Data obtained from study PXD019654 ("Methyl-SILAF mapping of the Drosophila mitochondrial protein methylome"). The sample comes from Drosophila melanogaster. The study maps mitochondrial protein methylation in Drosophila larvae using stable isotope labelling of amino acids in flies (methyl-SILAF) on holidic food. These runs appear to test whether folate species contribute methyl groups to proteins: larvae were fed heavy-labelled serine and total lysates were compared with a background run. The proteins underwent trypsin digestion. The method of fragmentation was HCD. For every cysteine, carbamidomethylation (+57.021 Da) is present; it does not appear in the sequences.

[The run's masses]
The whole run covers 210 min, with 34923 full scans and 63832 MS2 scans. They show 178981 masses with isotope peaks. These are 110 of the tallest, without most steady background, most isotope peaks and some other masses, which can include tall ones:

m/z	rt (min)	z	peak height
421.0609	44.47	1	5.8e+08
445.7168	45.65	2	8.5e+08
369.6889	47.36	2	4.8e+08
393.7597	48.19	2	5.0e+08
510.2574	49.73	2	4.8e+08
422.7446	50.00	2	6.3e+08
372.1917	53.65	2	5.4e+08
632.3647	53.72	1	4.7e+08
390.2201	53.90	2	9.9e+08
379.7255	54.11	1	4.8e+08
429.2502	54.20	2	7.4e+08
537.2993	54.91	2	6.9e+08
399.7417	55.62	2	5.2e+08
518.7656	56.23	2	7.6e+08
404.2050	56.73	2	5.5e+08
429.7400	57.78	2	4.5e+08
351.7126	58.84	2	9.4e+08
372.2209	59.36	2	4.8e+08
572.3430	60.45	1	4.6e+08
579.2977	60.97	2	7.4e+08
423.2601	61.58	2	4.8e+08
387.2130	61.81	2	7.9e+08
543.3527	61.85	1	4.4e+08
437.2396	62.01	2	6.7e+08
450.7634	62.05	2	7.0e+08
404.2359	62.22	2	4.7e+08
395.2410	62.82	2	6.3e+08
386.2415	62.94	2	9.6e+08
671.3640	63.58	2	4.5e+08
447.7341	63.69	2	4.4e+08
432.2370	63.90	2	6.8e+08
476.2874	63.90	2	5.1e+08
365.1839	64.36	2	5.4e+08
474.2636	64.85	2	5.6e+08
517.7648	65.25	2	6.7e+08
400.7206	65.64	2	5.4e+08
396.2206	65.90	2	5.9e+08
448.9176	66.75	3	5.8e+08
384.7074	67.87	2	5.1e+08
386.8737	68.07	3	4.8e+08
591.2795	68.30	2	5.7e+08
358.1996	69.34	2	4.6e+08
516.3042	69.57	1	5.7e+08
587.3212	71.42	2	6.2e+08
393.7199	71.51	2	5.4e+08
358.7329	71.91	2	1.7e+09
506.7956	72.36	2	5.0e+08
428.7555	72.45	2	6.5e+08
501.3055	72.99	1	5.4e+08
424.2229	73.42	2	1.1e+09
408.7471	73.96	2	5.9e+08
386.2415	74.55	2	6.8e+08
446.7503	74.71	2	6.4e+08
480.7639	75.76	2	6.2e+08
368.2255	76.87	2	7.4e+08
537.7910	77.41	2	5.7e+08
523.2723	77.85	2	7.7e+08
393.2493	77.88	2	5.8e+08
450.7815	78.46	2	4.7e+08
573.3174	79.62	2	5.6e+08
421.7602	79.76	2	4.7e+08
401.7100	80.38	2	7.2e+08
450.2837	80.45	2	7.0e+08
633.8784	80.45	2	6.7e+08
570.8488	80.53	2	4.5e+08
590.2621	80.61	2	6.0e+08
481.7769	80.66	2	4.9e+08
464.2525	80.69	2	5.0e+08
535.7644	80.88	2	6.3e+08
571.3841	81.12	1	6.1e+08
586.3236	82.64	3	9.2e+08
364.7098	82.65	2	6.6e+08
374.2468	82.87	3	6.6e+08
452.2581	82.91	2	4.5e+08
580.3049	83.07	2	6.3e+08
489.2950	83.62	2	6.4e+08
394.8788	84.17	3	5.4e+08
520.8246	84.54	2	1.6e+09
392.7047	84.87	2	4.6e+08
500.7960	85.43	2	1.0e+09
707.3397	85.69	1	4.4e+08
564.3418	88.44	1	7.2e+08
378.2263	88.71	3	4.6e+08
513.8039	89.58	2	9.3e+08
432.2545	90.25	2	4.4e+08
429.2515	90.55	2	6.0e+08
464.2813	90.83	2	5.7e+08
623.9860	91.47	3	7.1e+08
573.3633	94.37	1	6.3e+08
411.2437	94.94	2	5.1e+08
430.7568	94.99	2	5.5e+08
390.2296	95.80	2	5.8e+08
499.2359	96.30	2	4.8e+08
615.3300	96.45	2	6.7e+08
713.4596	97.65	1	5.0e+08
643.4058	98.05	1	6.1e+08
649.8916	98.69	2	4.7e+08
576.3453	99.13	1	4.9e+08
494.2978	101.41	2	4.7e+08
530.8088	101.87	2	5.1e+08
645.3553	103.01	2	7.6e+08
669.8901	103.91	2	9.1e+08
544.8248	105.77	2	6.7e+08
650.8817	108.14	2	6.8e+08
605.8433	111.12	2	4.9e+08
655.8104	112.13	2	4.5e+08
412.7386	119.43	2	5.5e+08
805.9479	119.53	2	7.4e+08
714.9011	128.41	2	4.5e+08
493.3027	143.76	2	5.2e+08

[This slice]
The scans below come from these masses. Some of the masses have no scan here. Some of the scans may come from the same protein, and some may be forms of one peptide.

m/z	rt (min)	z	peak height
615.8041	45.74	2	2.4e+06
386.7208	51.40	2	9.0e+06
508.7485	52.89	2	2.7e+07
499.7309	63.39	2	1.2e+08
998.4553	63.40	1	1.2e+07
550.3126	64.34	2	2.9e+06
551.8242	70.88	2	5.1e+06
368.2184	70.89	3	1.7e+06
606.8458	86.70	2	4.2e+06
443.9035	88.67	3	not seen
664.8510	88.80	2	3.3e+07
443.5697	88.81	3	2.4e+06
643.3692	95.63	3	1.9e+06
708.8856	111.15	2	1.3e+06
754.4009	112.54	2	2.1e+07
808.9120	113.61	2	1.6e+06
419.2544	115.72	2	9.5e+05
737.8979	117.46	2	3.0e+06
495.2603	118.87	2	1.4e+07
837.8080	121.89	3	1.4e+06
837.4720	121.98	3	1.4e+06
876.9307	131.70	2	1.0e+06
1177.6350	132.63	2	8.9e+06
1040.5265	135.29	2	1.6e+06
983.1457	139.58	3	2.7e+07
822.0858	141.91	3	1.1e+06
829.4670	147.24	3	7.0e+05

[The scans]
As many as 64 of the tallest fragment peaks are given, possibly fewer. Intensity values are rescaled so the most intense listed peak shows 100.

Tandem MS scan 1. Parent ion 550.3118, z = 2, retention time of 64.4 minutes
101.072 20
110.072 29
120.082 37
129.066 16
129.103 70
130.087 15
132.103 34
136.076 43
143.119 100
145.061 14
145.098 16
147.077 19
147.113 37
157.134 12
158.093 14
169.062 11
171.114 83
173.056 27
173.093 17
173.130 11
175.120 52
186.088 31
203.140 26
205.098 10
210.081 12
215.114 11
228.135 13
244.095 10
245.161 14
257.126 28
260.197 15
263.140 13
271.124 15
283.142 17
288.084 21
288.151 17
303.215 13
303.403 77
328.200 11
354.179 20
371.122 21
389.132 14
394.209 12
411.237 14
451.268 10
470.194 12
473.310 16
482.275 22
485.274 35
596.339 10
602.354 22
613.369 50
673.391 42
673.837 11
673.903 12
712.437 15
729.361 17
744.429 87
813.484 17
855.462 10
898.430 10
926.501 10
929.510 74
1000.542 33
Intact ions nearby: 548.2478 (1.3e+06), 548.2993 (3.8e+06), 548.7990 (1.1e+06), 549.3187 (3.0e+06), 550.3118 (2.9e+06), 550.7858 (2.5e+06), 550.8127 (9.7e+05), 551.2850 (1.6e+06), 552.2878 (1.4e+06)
Rank 1: VAGQAAENVLK (confident)
Source protein: Alanine--tRNA ligase, mitochondrial (AlaRS-m, Q9VRJ1)
Fragment matches: Q immonium (101.072), y(1)-H2O (129.103), y(1)-NH3 (130.087), a(2) (143.119), y(1) (147.113), b(2) (171.114), b(3) (228.135), int(AGQ) (257.126), y(2) (260.197), y(4) (473.310), y(5) (602.354), y(6) (673.391), y(7) (744.429), y(8)-NH3 (855.462), y(9) (929.510), y(10) (1000.542)

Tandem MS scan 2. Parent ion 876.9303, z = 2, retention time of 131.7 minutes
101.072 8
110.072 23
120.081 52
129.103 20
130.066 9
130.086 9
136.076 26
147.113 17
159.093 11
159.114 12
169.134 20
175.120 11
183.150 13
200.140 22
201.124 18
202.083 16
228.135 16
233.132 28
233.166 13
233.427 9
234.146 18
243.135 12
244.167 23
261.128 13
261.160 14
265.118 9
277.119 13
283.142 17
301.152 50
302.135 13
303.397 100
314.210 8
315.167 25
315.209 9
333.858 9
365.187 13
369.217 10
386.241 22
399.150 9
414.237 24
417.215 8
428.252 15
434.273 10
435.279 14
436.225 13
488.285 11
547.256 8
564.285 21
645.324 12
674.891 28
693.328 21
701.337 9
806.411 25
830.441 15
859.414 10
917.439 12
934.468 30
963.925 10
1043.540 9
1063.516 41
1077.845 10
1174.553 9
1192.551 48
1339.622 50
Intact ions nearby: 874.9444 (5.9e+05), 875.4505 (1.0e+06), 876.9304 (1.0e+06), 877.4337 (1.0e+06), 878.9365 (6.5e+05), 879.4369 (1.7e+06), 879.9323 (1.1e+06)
Rank 1: VSNLFEEQLEQAMSK (confident)
Source protein: Alanine--tRNA ligase, mitochondrial (AlaRS-m, Q9VRJ1)
Fragment matches: Q immonium (101.072), F immonium (120.081), y(1)-H2O (129.103), y(1)-NH3 (130.086), y(1) (147.113), a(2) (159.114), int(NL-CO) (200.140), int(SN) (202.083), int(NL) (228.135), int(LF-CO) (233.166), y(2) (234.146), int(LE) (243.135), int(LF) (261.160), int(FE) (277.119), b(3)-H2O (283.142), b(3) (301.152), int(SNL) (315.167), y(3) (365.187), a(4) (386.241), b(4) (414.237), y(4) (436.225), y(5)-NH3 (547.256), y(5) (564.285), y(6) (693.328), y(7) (806.411), y(8)-NH3 (917.439), y(8) (934.468), y(9) (1063.516), y(10)-H2O (1174.553), y(10) (1192.551), y(11) (1339.622)

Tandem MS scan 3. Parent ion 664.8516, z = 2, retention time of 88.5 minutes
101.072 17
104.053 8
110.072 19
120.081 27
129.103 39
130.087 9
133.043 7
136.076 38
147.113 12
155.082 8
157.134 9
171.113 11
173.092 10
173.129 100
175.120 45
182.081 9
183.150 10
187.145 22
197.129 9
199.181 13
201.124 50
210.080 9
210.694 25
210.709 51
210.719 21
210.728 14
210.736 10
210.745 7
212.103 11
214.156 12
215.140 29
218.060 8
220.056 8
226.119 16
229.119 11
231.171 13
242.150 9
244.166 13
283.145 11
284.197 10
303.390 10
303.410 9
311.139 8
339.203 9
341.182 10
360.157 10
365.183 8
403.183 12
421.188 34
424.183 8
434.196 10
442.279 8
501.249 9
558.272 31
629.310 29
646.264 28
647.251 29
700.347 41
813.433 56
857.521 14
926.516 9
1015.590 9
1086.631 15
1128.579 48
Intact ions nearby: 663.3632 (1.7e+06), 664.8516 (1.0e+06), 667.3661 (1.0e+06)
Rank 1: TVSDILAAGPCPK (confident)
Source protein: Very long-chain-fatty-acid--CoA ligase bubblegum (bgm, Q9V3S9)
Fragment matches: y(1)-H2O (129.103), y(1)-NH3 (130.087), C(cam) immonium (133.043), y(1) (147.113), a(2) (173.129), b(2) (201.124), int(AGP) (226.119), y(2) (244.166), b(4) (403.183), y(4) (501.249), y(5) (558.272), y(6) (629.310), y(7) (700.347), y(8) (813.433), y(9) (926.516), y(11) (1128.579)

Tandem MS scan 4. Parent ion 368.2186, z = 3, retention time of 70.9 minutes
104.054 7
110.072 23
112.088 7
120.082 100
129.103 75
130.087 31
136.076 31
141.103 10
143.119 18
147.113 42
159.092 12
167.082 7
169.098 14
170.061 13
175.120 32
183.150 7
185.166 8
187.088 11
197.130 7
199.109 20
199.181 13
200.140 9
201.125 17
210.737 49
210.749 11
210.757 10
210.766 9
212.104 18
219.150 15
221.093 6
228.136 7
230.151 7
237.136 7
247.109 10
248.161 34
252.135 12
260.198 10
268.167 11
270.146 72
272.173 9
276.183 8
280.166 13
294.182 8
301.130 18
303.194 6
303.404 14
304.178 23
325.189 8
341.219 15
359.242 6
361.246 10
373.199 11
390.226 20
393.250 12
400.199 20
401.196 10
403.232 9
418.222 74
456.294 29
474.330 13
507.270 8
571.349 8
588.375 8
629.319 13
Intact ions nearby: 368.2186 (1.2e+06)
Rank 1: RFNPNLITK (confident)
Source protein: Lipoyl synthase, mitochondrial (Las, Q7JQW6)
Fragment matches: R-NH3 immonium (112.088), F immonium (120.082), y(1)-H2O (129.103), y(1)-NH3 (130.087), y(1) (147.113), y(2)-H2O (230.151), y(2) (248.161), a(2) (276.183), b(2) (304.178), int(PNL) (325.189), int(NLI) (341.219), y(3) (361.246), a(3) (390.226), b(3)-NH3 (401.196), b(3) (418.222), y(4) (474.330), y(5)-NH3 (571.349), y(5) (588.375), b(5) (629.319)

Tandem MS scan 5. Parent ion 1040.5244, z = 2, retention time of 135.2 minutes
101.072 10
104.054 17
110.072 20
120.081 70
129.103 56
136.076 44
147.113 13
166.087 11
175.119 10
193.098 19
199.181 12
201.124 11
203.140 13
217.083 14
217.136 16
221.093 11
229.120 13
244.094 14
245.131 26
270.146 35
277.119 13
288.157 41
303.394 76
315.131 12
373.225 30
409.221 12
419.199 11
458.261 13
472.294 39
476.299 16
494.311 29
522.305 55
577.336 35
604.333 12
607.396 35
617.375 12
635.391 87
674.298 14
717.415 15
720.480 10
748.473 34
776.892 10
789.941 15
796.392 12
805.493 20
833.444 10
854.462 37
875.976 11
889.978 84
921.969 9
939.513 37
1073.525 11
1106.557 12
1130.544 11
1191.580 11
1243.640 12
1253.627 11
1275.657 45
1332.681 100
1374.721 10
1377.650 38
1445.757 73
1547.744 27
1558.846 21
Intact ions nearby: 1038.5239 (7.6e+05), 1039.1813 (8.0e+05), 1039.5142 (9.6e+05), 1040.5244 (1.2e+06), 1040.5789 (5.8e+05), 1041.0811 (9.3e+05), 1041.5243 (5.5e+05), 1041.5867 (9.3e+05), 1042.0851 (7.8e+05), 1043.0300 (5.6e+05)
Rank 1: SSIMLGLGETDEEIENTLK selected as M+1 (probable)
Source protein: Lipoyl synthase, mitochondrial (Las, Q7JQW6)
Fragment matches: M immonium (104.054), y(1)-H2O (129.103), y(1) (147.113), b(3)-H2O (270.146), b(3) (288.157), b(4) (419.199), y(4)-NH3 (458.261), y(5) (604.333), y(6) (717.415), y(10) (1191.580), y(12) (1377.650), y(14) (1547.744)

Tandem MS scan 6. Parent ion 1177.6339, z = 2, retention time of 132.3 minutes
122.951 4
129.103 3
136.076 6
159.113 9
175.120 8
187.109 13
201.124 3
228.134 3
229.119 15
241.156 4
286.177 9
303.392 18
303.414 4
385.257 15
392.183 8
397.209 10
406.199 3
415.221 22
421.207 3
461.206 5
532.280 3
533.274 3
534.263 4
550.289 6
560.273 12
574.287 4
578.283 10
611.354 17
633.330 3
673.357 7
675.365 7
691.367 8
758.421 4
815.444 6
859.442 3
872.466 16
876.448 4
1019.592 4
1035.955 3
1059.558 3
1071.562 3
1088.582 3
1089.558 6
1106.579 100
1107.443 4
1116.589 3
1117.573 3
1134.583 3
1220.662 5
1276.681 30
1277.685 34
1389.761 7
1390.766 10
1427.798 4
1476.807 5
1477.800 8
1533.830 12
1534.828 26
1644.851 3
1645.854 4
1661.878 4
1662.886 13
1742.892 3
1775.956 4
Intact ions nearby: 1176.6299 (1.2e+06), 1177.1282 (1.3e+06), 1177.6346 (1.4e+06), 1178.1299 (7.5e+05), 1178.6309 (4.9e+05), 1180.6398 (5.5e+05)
Rank 1: no confident match

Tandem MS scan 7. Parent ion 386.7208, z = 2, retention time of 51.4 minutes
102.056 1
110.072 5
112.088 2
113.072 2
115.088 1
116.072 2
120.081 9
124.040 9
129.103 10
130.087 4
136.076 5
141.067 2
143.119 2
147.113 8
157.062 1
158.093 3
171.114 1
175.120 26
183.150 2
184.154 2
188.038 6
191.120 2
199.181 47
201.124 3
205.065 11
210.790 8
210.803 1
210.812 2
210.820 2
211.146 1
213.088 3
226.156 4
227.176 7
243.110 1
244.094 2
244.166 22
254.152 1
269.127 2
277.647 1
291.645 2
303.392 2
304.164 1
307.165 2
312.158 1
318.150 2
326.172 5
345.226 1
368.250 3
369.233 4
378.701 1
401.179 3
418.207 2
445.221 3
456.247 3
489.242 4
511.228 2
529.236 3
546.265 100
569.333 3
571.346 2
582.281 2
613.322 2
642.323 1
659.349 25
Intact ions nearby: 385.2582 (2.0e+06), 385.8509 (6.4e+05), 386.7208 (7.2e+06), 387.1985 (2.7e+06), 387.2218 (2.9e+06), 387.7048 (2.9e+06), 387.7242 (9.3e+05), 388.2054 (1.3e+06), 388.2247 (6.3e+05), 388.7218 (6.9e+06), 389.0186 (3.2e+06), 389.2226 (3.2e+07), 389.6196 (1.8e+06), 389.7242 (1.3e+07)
Rank 1: LLGANER (confident)
Source protein: Luciferin 4-monooxygenase (Dmel\CG6178, Q9VCC6)
Fragment matches: E immonium (102.056), R-NH3 immonium (112.088), int(LG-CO) (143.119), y(1)-NH3 (158.093), int(LG) (171.114), y(1) (175.120), a(2) (199.181), b(2) (227.176), int(GAN) (243.110), int(NE) (244.094), y(2) (304.164), y(3)-NH3 (401.179), y(3) (418.207), y(4) (489.242), y(5)-NH3 (529.236), y(5) (546.265), y(6)-NH3 (642.323), y(6) (659.349)

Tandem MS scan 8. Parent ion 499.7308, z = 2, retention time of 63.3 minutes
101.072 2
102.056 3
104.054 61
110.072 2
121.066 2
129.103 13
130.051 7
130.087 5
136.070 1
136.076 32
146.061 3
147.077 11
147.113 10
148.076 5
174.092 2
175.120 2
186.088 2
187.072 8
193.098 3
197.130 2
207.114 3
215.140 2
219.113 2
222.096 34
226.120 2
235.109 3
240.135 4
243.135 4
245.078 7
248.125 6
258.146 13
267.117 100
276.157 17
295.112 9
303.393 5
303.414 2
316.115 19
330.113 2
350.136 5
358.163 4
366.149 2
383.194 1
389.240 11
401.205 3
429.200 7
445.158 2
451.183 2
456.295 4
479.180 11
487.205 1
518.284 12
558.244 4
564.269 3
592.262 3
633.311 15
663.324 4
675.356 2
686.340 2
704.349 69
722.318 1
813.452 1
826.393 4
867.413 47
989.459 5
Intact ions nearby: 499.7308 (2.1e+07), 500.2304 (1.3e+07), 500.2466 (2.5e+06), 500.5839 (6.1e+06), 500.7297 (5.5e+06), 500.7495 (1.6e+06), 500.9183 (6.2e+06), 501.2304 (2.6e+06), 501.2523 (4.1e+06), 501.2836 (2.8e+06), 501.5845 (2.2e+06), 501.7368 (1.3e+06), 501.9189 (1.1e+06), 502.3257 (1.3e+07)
Rank 1: MYADEIEK (confident)
Source protein: Very long-chain-fatty-acid--CoA ligase bubblegum (bgm, Q9V3S9)
Fragment matches: E immonium (102.056), M immonium (104.054), y(1)-H2O (129.103), y(1)-NH3 (130.087), Y immonium (136.076), y(1) (147.113), int(AD) (187.072), int(YA-CO) (207.114), int(EI-CO) (215.140), int(YA) (235.109), int(EI) (243.135), int(DE) (245.078), y(2)-H2O (258.146), a(2) (267.117), y(2) (276.157), b(2) (295.112), int(ADE) (316.115), int(YAD) (350.136), int(DEI) (358.163), b(3) (366.149), y(3) (389.240), int(ADEI) (429.200), int(YADE) (479.180), int(DEIE) (487.205), y(4) (518.284), y(5) (633.311), y(6)-H2O (686.340), y(6) (704.349), y(7) (867.413)

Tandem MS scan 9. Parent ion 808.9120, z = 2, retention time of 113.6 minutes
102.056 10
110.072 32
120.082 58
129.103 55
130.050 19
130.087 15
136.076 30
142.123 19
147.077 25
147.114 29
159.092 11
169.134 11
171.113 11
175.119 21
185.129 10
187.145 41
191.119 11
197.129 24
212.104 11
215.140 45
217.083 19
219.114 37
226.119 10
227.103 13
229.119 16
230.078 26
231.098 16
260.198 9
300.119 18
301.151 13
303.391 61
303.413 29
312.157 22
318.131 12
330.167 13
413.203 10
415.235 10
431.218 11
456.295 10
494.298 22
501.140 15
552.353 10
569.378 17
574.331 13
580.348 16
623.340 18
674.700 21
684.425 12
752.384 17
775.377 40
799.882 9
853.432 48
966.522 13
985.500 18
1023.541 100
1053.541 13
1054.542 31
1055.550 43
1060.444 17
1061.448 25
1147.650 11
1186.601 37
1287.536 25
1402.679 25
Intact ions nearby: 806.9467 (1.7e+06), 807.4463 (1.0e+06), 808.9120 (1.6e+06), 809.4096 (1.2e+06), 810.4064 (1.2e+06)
Rank 1: LTDTYGLTEESFLK (confident)
Source protein: Alanine--tRNA ligase, mitochondrial (AlaRS-m, Q9VRJ1)
Fragment matches: E immonium (102.056), F immonium (120.082), y(1)-H2O (129.103), y(1)-NH3 (130.087), Y immonium (136.076), y(1) (147.114), int(GL) (171.113), a(2) (187.145), b(2)-H2O (197.129), b(2) (215.140), int(TD) (217.083), int(TE) (231.098), y(2) (260.198), int(TDT-H2O) (300.119), b(3)-H2O (312.157), int(TDT) (318.131), b(3) (330.167), b(4)-H2O (413.203), b(4) (431.218), y(4) (494.298), y(5) (623.340), y(6) (752.384), y(7) (853.432), y(8) (966.522), y(9) (1023.541), y(10) (1186.601), y(12) (1402.679)

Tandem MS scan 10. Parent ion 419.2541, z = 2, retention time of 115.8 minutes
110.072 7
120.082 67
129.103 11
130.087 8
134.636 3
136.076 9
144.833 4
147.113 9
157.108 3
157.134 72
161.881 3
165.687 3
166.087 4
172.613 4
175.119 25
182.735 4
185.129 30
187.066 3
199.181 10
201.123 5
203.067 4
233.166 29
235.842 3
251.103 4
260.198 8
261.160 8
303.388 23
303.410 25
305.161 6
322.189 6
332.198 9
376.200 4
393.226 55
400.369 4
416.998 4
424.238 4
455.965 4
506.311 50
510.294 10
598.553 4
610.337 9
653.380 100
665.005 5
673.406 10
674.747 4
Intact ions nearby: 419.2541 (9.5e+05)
Rank 1: ALFIAFR (probable)
Source protein: SD23764p (CG3884, Q7JR80)
Fragment matches: F immonium (120.082), y(1)-H2O (157.108), a(2) (157.134), y(1) (175.119), b(2) (185.129), int(LF-CO) (233.166), int(LF) (261.160), y(2)-NH3 (305.161), y(2) (322.189), b(3) (332.198), y(3)-NH3 (376.200), y(3) (393.226), y(4) (506.311), y(5) (653.380)

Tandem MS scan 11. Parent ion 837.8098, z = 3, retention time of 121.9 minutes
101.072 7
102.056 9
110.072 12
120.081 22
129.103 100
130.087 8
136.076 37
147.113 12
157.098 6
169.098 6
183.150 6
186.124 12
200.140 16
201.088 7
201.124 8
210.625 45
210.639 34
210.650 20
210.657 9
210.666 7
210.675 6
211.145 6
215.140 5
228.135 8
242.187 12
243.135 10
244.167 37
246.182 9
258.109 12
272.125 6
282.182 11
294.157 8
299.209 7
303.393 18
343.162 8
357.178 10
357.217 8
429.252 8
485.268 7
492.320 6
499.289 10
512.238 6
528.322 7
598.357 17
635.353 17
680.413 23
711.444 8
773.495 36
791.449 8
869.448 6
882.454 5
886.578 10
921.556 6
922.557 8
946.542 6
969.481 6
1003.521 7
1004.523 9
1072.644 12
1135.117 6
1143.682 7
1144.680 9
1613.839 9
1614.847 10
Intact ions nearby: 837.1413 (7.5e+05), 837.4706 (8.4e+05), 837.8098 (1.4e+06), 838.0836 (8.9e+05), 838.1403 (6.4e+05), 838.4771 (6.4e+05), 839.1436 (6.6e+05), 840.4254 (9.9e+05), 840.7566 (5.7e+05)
Rank 1: IKDAAVIGKPDEEAGELPLAFVVK selected as M+2 (confident)
Source protein: Luciferin 4-monooxygenase (Dmel\CG6178, Q9VCC6)
Fragment matches: E immonium (102.056), F immonium (120.081), y(1)-H2O (129.103), y(1)-NH3 (130.087), y(1) (147.113), b(2) (242.187), y(2) (246.182), int(DAA) (258.109), y(5) 2+ (282.182), int(IGK) (299.209), int(DAAV) (357.178), b(3) (357.217), int(PLAF) (429.252), y(4) (492.320), b(5) (499.289), int(PLAFV) (528.322), b(6) (598.357), b(7) (711.444), y(7) (773.495), y(8) (886.578), y(10) (1072.644), y(11) (1143.682), y(11) 13C (1144.680), y(15) (1613.839), y(15) 13C (1614.847)

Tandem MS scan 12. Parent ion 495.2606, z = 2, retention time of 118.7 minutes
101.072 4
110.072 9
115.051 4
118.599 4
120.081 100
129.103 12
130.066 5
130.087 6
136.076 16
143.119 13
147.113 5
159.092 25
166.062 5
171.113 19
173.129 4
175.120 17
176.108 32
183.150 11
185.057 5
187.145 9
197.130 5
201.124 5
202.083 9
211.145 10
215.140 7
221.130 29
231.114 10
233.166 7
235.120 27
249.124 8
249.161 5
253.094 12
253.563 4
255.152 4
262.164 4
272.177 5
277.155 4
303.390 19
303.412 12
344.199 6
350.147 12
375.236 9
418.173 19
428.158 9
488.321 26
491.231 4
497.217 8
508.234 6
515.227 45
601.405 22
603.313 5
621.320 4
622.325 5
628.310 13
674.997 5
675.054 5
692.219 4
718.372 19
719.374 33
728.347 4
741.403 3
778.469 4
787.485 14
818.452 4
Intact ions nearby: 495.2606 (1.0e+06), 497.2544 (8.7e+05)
Rank 1: FTILPHDF (confident)
Source protein: Very long-chain-fatty-acid--CoA ligase bubblegum (bgm, Q9V3S9)
Fragment matches: H immonium (110.072), F immonium (120.081), a(2) (221.130), b(2)-H2O (231.114), b(2) (249.124), b(3)-H2O (344.199), int(PHD) (350.147), y(3) (418.173), y(4)-H2O (497.217), y(4) (515.227), y(5) (628.310), y(6) (741.403)

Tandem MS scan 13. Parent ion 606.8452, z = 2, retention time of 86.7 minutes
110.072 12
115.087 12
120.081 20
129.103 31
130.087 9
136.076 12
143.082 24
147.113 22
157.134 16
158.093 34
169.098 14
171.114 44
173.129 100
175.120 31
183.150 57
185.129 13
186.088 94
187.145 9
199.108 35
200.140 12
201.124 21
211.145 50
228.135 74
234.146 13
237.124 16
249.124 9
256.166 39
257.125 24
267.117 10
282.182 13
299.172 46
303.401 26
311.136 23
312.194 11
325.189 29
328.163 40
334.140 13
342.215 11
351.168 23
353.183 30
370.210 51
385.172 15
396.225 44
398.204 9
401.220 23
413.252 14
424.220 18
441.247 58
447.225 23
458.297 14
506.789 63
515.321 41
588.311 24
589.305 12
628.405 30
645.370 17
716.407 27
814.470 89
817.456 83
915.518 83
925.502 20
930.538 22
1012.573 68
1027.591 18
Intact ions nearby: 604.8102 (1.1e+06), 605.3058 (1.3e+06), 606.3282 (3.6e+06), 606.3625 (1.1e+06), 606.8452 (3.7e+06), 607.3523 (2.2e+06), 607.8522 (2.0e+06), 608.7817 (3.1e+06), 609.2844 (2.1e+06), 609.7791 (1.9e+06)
Rank 1: SIPTGELGPTLK (confident)
Source protein: Very long-chain-fatty-acid--CoA ligase bubblegum (bgm, Q9V3S9)
Fragment matches: y(1)-H2O (129.103), y(1)-NH3 (130.087), y(1) (147.113), a(2) (173.129), b(2) (201.124), int(IPT) (312.194), int(PTGE) (385.172), y(4) (458.297), y(10) 2+ (506.789), y(5) (515.321), y(6) (628.405), y(8) (814.470), y(9) (915.518), y(10) (1012.573)

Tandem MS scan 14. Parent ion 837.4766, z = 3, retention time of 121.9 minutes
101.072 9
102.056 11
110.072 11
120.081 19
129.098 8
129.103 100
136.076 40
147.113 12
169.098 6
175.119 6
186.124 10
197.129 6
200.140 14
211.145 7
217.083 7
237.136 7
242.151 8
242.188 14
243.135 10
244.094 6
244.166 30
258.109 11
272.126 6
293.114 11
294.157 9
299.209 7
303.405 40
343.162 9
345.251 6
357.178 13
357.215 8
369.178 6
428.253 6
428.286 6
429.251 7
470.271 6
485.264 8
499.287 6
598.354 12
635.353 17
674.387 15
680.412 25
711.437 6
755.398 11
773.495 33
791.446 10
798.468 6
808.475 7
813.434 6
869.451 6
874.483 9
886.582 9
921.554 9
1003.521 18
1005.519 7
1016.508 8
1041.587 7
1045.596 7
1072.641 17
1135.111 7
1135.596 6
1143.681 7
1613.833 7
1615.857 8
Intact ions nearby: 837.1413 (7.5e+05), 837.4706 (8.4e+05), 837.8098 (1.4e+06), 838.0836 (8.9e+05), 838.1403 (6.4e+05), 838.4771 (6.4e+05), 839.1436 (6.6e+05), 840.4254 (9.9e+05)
Rank 1: IKDAAVIGKPDEEAGELPLAFVVK selected as M+1 (confident)
Source protein: Luciferin 4-monooxygenase (Dmel\CG6178, Q9VCC6)
Fragment matches: E immonium (102.056), F immonium (120.081), y(1)-H2O (129.103), y(1) (147.113), int(AAV) (242.151), b(2) (242.188), int(DAA) (258.109), int(IGK) (299.209), y(3) (345.251), int(DAAV) (357.178), b(3) (357.215), b(4) (428.253), int(PLAF) (429.251), b(5) (499.287), b(6) (598.354), b(7) (711.437), y(7) (773.495), y(8) (886.582), y(20) 2+ (1041.587), y(10) (1072.641), y(11) (1143.681), y(15) (1613.833)

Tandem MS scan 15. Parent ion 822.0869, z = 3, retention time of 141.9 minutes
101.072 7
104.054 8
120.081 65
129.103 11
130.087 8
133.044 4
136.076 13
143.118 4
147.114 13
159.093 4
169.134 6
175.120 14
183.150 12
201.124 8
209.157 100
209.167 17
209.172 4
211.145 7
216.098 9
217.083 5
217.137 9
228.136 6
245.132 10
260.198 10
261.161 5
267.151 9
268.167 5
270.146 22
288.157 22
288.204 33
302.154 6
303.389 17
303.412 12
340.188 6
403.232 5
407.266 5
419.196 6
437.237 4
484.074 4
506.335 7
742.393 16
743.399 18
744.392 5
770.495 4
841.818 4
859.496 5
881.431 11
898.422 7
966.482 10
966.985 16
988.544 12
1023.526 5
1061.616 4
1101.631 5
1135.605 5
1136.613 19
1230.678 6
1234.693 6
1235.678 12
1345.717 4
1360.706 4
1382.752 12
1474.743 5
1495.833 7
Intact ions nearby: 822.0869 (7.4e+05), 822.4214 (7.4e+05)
Rank 1: SSIMLGLGETDEEIENTLKDLR selected as M+1 (confident)
Source protein: Lipoyl synthase, mitochondrial (Las, Q7JQW6)
Fragment matches: M immonium (104.054), y(1) (175.120), int(GLG) (228.136), b(3)-H2O (270.146), b(3) (288.157), y(2) (288.204), int(MLG) (302.154), y(3) (403.232), b(4) (419.196), y(7) (859.496), y(15) 2+ (881.431), y(17) 2+ (966.482), y(17) 2+ 13C (966.985), y(8) (988.544), y(9) (1101.631), y(10) (1230.678), y(12) (1474.743)

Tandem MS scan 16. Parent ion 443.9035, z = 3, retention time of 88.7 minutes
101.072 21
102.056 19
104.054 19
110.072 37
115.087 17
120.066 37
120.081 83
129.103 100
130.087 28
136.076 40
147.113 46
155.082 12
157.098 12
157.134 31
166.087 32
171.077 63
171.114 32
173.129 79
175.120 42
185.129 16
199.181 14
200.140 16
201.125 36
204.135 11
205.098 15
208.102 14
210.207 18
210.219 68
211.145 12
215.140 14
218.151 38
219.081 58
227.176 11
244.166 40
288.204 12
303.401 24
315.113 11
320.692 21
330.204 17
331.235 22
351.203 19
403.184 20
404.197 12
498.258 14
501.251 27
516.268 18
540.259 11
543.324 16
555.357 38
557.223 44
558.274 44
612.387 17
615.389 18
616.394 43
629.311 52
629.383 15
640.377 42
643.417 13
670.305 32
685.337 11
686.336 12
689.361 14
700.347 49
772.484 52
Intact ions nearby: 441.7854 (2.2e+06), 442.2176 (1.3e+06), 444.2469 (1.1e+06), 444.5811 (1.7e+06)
Rank 1: TVSDILAAGPCPK selected as M+1 (confident)
Source protein: Very long-chain-fatty-acid--CoA ligase bubblegum (bgm, Q9V3S9)
Fragment matches: y(1)-H2O (129.103), y(1)-NH3 (130.087), y(1) (147.113), a(2) (173.129), b(2) (201.125), y(2) (244.166), int(GPC) (315.113), b(4) (403.184), y(3) (404.197), b(5)-H2O (498.258), y(4) (501.251), b(5) (516.268), y(5) (558.274), y(6) (629.311), y(7) (700.347)

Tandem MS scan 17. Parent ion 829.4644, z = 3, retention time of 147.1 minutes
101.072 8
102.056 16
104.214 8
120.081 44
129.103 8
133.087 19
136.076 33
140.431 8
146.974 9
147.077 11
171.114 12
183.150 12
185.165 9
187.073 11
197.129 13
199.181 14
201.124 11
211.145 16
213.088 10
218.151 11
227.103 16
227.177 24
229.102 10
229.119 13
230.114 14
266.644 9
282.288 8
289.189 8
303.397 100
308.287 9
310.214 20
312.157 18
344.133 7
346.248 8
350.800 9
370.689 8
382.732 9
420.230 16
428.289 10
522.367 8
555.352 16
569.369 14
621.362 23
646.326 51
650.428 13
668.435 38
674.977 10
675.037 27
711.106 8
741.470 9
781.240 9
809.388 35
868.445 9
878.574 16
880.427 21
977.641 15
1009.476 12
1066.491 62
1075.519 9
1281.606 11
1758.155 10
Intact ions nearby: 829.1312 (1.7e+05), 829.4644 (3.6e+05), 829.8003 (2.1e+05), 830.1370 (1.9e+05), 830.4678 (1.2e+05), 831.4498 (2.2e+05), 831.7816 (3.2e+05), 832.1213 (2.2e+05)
Rank 1: LLTQLVPIVVETLGEAYPEMAAK selected as M+1 (confident)
Source protein: Alanine--tRNA ligase, mitochondrial (AlaRS-m, Q9VRJ1)
Fragment matches: Q immonium (101.072), E immonium (102.056), y(1)-H2O (129.103), Y immonium (136.076), int(LG) (171.114), int(PI-CO) (183.150), int(GE) (187.073), int(VP) (197.129), a(2) (199.181), y(2)-NH3 (201.124), int(PI) (211.145), y(2) (218.151), int(PE) (227.103), b(2) (227.177), int(VE) (229.119), int(TQ) (230.114), y(3) (289.189), b(3)-H2O (310.214), y(4) (420.230), b(5) (569.369), y(6) (646.326), b(6)-H2O (650.428), b(6) (668.435), y(7) (809.388), b(8) (878.574), y(8) (880.427), b(9) (977.641), y(9) (1009.476), y(10) (1066.491)

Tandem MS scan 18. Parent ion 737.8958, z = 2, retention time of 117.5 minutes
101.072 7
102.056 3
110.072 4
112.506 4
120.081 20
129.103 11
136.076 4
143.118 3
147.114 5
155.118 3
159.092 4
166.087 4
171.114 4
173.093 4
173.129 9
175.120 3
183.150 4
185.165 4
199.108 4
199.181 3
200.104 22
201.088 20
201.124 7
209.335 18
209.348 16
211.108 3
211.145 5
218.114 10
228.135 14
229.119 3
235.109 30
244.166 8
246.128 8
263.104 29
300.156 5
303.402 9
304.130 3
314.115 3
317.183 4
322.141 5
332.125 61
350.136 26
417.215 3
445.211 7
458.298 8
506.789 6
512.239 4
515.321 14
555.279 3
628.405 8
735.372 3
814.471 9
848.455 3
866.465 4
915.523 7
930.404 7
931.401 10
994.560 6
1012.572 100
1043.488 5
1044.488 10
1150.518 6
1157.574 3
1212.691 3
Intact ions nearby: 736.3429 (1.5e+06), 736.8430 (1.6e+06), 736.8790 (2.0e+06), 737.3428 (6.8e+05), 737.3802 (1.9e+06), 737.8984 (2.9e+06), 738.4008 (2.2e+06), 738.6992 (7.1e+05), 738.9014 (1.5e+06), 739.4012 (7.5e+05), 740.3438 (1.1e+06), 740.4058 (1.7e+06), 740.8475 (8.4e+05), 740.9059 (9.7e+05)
Compared with scan 13, this peptide measures about 262.10 Da heavier. Shared peaks include scan 13's y(1), y(4), y(5), y(6), y(8), y(9), y(10) and y(10) 2+.
Rank 1: DFSIPTGELGPTLK (confident)
Source protein: Very long-chain-fatty-acid--CoA ligase bubblegum (bgm, Q9V3S9)
Fragment matches: E immonium (102.056), F immonium (120.081), y(1)-H2O (129.103), int(LG-CO) (143.118), y(1) (147.114), int(LG) (171.114), int(SI-CO) (173.129), int(IP-CO) (183.150), int(PT) (199.108), int(SI) (201.124), int(IP) (211.145), a(2) (235.109), b(2) (263.104), int(GEL) (300.156), a(3) (322.141), b(3)-H2O (332.125), b(3) (350.136), b(4)-H2O (445.211), y(4) (458.298), y(10) 2+ (506.789), y(5) (515.321), int(PTGELG) (555.279), y(6) (628.405), y(8) (814.471), y(9) (915.523), y(10)-H2O (994.560), y(10) (1012.572), y(12) (1212.691)

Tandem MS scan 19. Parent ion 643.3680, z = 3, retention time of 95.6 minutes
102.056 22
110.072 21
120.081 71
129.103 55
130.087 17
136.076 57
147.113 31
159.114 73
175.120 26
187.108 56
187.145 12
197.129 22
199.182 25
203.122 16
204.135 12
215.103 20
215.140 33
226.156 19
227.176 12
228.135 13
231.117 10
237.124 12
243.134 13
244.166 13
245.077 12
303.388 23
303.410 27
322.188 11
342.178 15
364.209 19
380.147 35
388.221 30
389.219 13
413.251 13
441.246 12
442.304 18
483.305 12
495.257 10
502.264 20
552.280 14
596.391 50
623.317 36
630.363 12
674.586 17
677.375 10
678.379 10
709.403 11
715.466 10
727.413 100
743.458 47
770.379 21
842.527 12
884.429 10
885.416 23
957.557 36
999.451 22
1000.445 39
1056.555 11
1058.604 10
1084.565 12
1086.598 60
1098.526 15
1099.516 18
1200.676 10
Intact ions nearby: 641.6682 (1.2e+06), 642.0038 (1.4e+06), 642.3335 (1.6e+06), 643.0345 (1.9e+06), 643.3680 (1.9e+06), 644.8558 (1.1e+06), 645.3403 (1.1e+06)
Rank 1: LRGGVIFVDEIPKNPSGK selected as M+2 (confident)
Source protein: Luciferin 4-monooxygenase (Dmel\CG6178, Q9VCC6)
Fragment matches: E immonium (102.056), F immonium (120.081), y(1)-H2O (129.103), y(1)-NH3 (130.087), y(1) (147.113), y(2)-NH3 (187.108), y(2) (204.135), int(VD) (215.103), int(EI-CO) (215.140), int(PK) (226.156), int(EI) (243.134), int(DE) (245.077), y(7) 2+ (364.209), y(4) (388.221), b(8)-NH3 2+ (413.251), b(5) (483.305), y(5) (502.264), b(6) (596.391), y(6) (630.363), y(7)-H2O (709.403), a(7) (715.466), y(7) (727.413), b(7) (743.458), b(8) (842.527), b(9) (957.557), a(10) (1058.604), y(10) (1084.565), b(10) (1086.598)

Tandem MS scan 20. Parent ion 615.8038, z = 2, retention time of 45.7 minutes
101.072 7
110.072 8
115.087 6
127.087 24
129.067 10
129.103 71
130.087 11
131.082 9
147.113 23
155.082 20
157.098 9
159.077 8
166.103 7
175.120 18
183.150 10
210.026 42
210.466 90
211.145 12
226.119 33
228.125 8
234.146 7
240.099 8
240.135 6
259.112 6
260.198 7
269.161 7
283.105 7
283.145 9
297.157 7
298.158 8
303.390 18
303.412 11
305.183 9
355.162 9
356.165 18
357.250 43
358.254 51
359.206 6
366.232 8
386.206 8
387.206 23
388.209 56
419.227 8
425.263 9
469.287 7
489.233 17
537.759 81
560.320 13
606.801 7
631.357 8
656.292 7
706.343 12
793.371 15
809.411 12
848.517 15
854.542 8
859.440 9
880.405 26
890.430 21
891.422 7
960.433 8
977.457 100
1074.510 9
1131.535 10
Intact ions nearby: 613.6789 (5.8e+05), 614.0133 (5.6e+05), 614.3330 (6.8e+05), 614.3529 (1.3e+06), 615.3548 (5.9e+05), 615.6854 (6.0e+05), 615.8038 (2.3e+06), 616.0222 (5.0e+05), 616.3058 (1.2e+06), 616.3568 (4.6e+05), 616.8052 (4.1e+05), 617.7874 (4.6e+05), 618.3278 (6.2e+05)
Rank 1: VGPPSSATDNASK (confident)
Source protein: FI01544p (Rab1, O18332)
Fragment matches: a(2) (129.103), y(1)-NH3 (130.087), y(1) (147.113), b(2) (157.098), y(2) (234.146), y(3) (305.183), y(4) (419.227), y(10) 2+ (489.233), y(11) 2+ (537.759), prec-H2O 2+ (606.801), y(7) (706.343), y(8) (793.371), y(9) (880.405), y(10)-NH3 (960.433), y(10) (977.457), y(11) (1074.510), y(12) (1131.535)

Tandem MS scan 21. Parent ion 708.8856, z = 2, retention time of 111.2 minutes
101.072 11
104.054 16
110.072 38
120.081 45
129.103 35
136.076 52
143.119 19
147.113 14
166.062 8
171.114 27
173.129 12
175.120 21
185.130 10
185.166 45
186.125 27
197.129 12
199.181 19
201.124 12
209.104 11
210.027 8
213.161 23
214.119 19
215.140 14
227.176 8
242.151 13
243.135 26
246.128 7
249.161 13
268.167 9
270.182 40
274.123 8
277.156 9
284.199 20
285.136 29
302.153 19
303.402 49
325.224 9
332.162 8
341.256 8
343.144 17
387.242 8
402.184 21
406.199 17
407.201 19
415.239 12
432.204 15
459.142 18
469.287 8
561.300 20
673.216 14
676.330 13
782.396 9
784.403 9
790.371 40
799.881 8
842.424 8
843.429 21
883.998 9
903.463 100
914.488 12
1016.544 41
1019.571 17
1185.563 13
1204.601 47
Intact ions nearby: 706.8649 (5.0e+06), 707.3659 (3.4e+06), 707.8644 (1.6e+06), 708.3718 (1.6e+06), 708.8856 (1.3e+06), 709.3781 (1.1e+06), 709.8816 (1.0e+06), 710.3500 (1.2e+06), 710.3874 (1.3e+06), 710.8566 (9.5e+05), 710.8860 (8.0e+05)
Rank 1: VLGMLLNDAEVSR (confident)
Source protein: Alanine--tRNA ligase, mitochondrial (AlaRS-m, Q9VRJ1)
Fragment matches: M immonium (104.054), y(1) (175.120), a(2) (185.166), b(2) (213.161), b(3) (270.182), int(LGM) (302.153), int(LGML) (415.239), y(5) (561.300), y(6) (676.330), y(7) (790.371), y(8) (903.463), y(9) (1016.544), y(11) (1204.601)

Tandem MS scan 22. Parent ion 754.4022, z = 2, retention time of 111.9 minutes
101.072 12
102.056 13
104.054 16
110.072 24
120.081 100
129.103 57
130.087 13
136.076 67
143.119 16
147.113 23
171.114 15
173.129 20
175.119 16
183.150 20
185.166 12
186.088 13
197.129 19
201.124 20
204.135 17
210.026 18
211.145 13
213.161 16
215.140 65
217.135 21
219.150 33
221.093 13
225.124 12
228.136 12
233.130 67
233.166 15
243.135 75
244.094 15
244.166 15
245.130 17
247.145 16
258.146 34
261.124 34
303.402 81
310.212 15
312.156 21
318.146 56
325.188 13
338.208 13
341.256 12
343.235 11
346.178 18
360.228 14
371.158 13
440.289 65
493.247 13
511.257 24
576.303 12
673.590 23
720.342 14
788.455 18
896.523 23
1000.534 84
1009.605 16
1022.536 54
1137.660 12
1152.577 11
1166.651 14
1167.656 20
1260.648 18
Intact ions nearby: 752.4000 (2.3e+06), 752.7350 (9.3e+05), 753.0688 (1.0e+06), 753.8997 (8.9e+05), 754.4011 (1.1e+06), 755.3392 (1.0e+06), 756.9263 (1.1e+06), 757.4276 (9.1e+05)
Rank 1: EIIEPSYQMLVGK selected as M+1 (probable)
Source protein: SD23764p (CG3884, Q7JR80)
Fragment matches: Q immonium (101.072), a(1) (102.056), M immonium (104.054), y(1)-H2O (129.103), y(1)-NH3 (130.087), Y immonium (136.076), y(1) (147.113), y(2) (204.135), a(2) (215.140), b(2)-H2O (225.124), b(2) (243.135), b(3)-H2O (338.208), int(PSYQML) (720.342), y(9) (1022.536)

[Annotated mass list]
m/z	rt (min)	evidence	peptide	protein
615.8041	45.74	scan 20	VGPPSSATDNASK	Rab1
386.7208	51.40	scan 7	LLGANER	Luciferin 4-monooxygenase (Q9VCC6)
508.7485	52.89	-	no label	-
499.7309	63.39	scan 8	MYADEIEK	bgm
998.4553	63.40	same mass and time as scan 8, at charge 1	MYADEIEK	bgm
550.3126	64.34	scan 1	VAGQAAENVLK	AlaRS-m
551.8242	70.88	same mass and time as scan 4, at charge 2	RFNPNLITK	Las
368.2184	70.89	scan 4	RFNPNLITK	Las
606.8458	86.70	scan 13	SIPTGELGPTLK	bgm
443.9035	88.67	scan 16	TVSDILAAGPCPK selected as M+1	bgm
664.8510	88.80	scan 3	TVSDILAAGPCPK	bgm
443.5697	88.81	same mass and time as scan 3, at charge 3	TVSDILAAGPCPK	bgm
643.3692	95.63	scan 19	LRGGVIFVDEIPKNPSGK selected as M+2	Luciferin 4-monooxygenase (Q9VCC6)
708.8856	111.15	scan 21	VLGMLLNDAEVSR	AlaRS-m
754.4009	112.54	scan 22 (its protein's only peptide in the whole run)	EIIEPSYQMLVGK selected as M+1	SD23764p (Q7JR80) (rests on one peptide)
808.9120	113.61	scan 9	LTDTYGLTEESFLK	AlaRS-m
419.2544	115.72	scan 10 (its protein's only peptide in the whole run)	ALFIAFR	SD23764p (Q7JR80) (rests on one peptide)
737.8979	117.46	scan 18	DFSIPTGELGPTLK	bgm
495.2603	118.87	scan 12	FTILPHDF	bgm
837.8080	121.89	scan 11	IKDAAVIGKPDEEAGELPLAFVVK selected as M+2	Luciferin 4-monooxygenase (Q9VCC6)
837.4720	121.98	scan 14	IKDAAVIGKPDEEAGELPLAFVVK selected as M+1	Luciferin 4-monooxygenase (Q9VCC6)
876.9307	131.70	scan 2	VSNLFEEQLEQAMSK	AlaRS-m
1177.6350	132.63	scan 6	no label	-
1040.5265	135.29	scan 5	SSIMLGLGETDEEIENTLK selected as M+1	Las
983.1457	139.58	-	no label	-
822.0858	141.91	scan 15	SSIMLGLGETDEEIENTLKDLR selected as M+1	Las
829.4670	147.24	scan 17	LLTQLVPIVVETLGEAYPEMAAK selected as M+1	AlaRS-m

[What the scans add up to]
- Scans 1, 2, 9, 17 and 21: 5 peptides of Alanine--tRNA ligase, mitochondrial (AlaRS-m, Q9VRJ1). These scans cover residues 349-371, 445-458, 544-556, 798-808 and 989-1003 of its 1012 residues.
- Scans 3, 8, 12, 13, 16 and 18: 5 peptides of Very long-chain-fatty-acid--CoA ligase bubblegum (bgm, Q9V3S9). These scans cover residues 590-602, 628-647 and 656-663 of its 666 residues.
- Scans 4, 5 and 15: 3 peptides of Lipoyl synthase, mitochondrial (Las, Q7JQW6). These scans cover residues 264-294 of its 377 residues.
- Scans 7, 11, 14 and 19: 3 peptides of Luciferin 4-monooxygenase (Dmel\CG6178, Q9VCC6). These scans cover residues 380-386, 462-485 and 510-527 of its 544 residues.
- Scans 10 and 22: 2 peptides of SD23764p (CG3884, Q7JR80). These scans cover residues 123-129 and 381-393 of its 478 residues.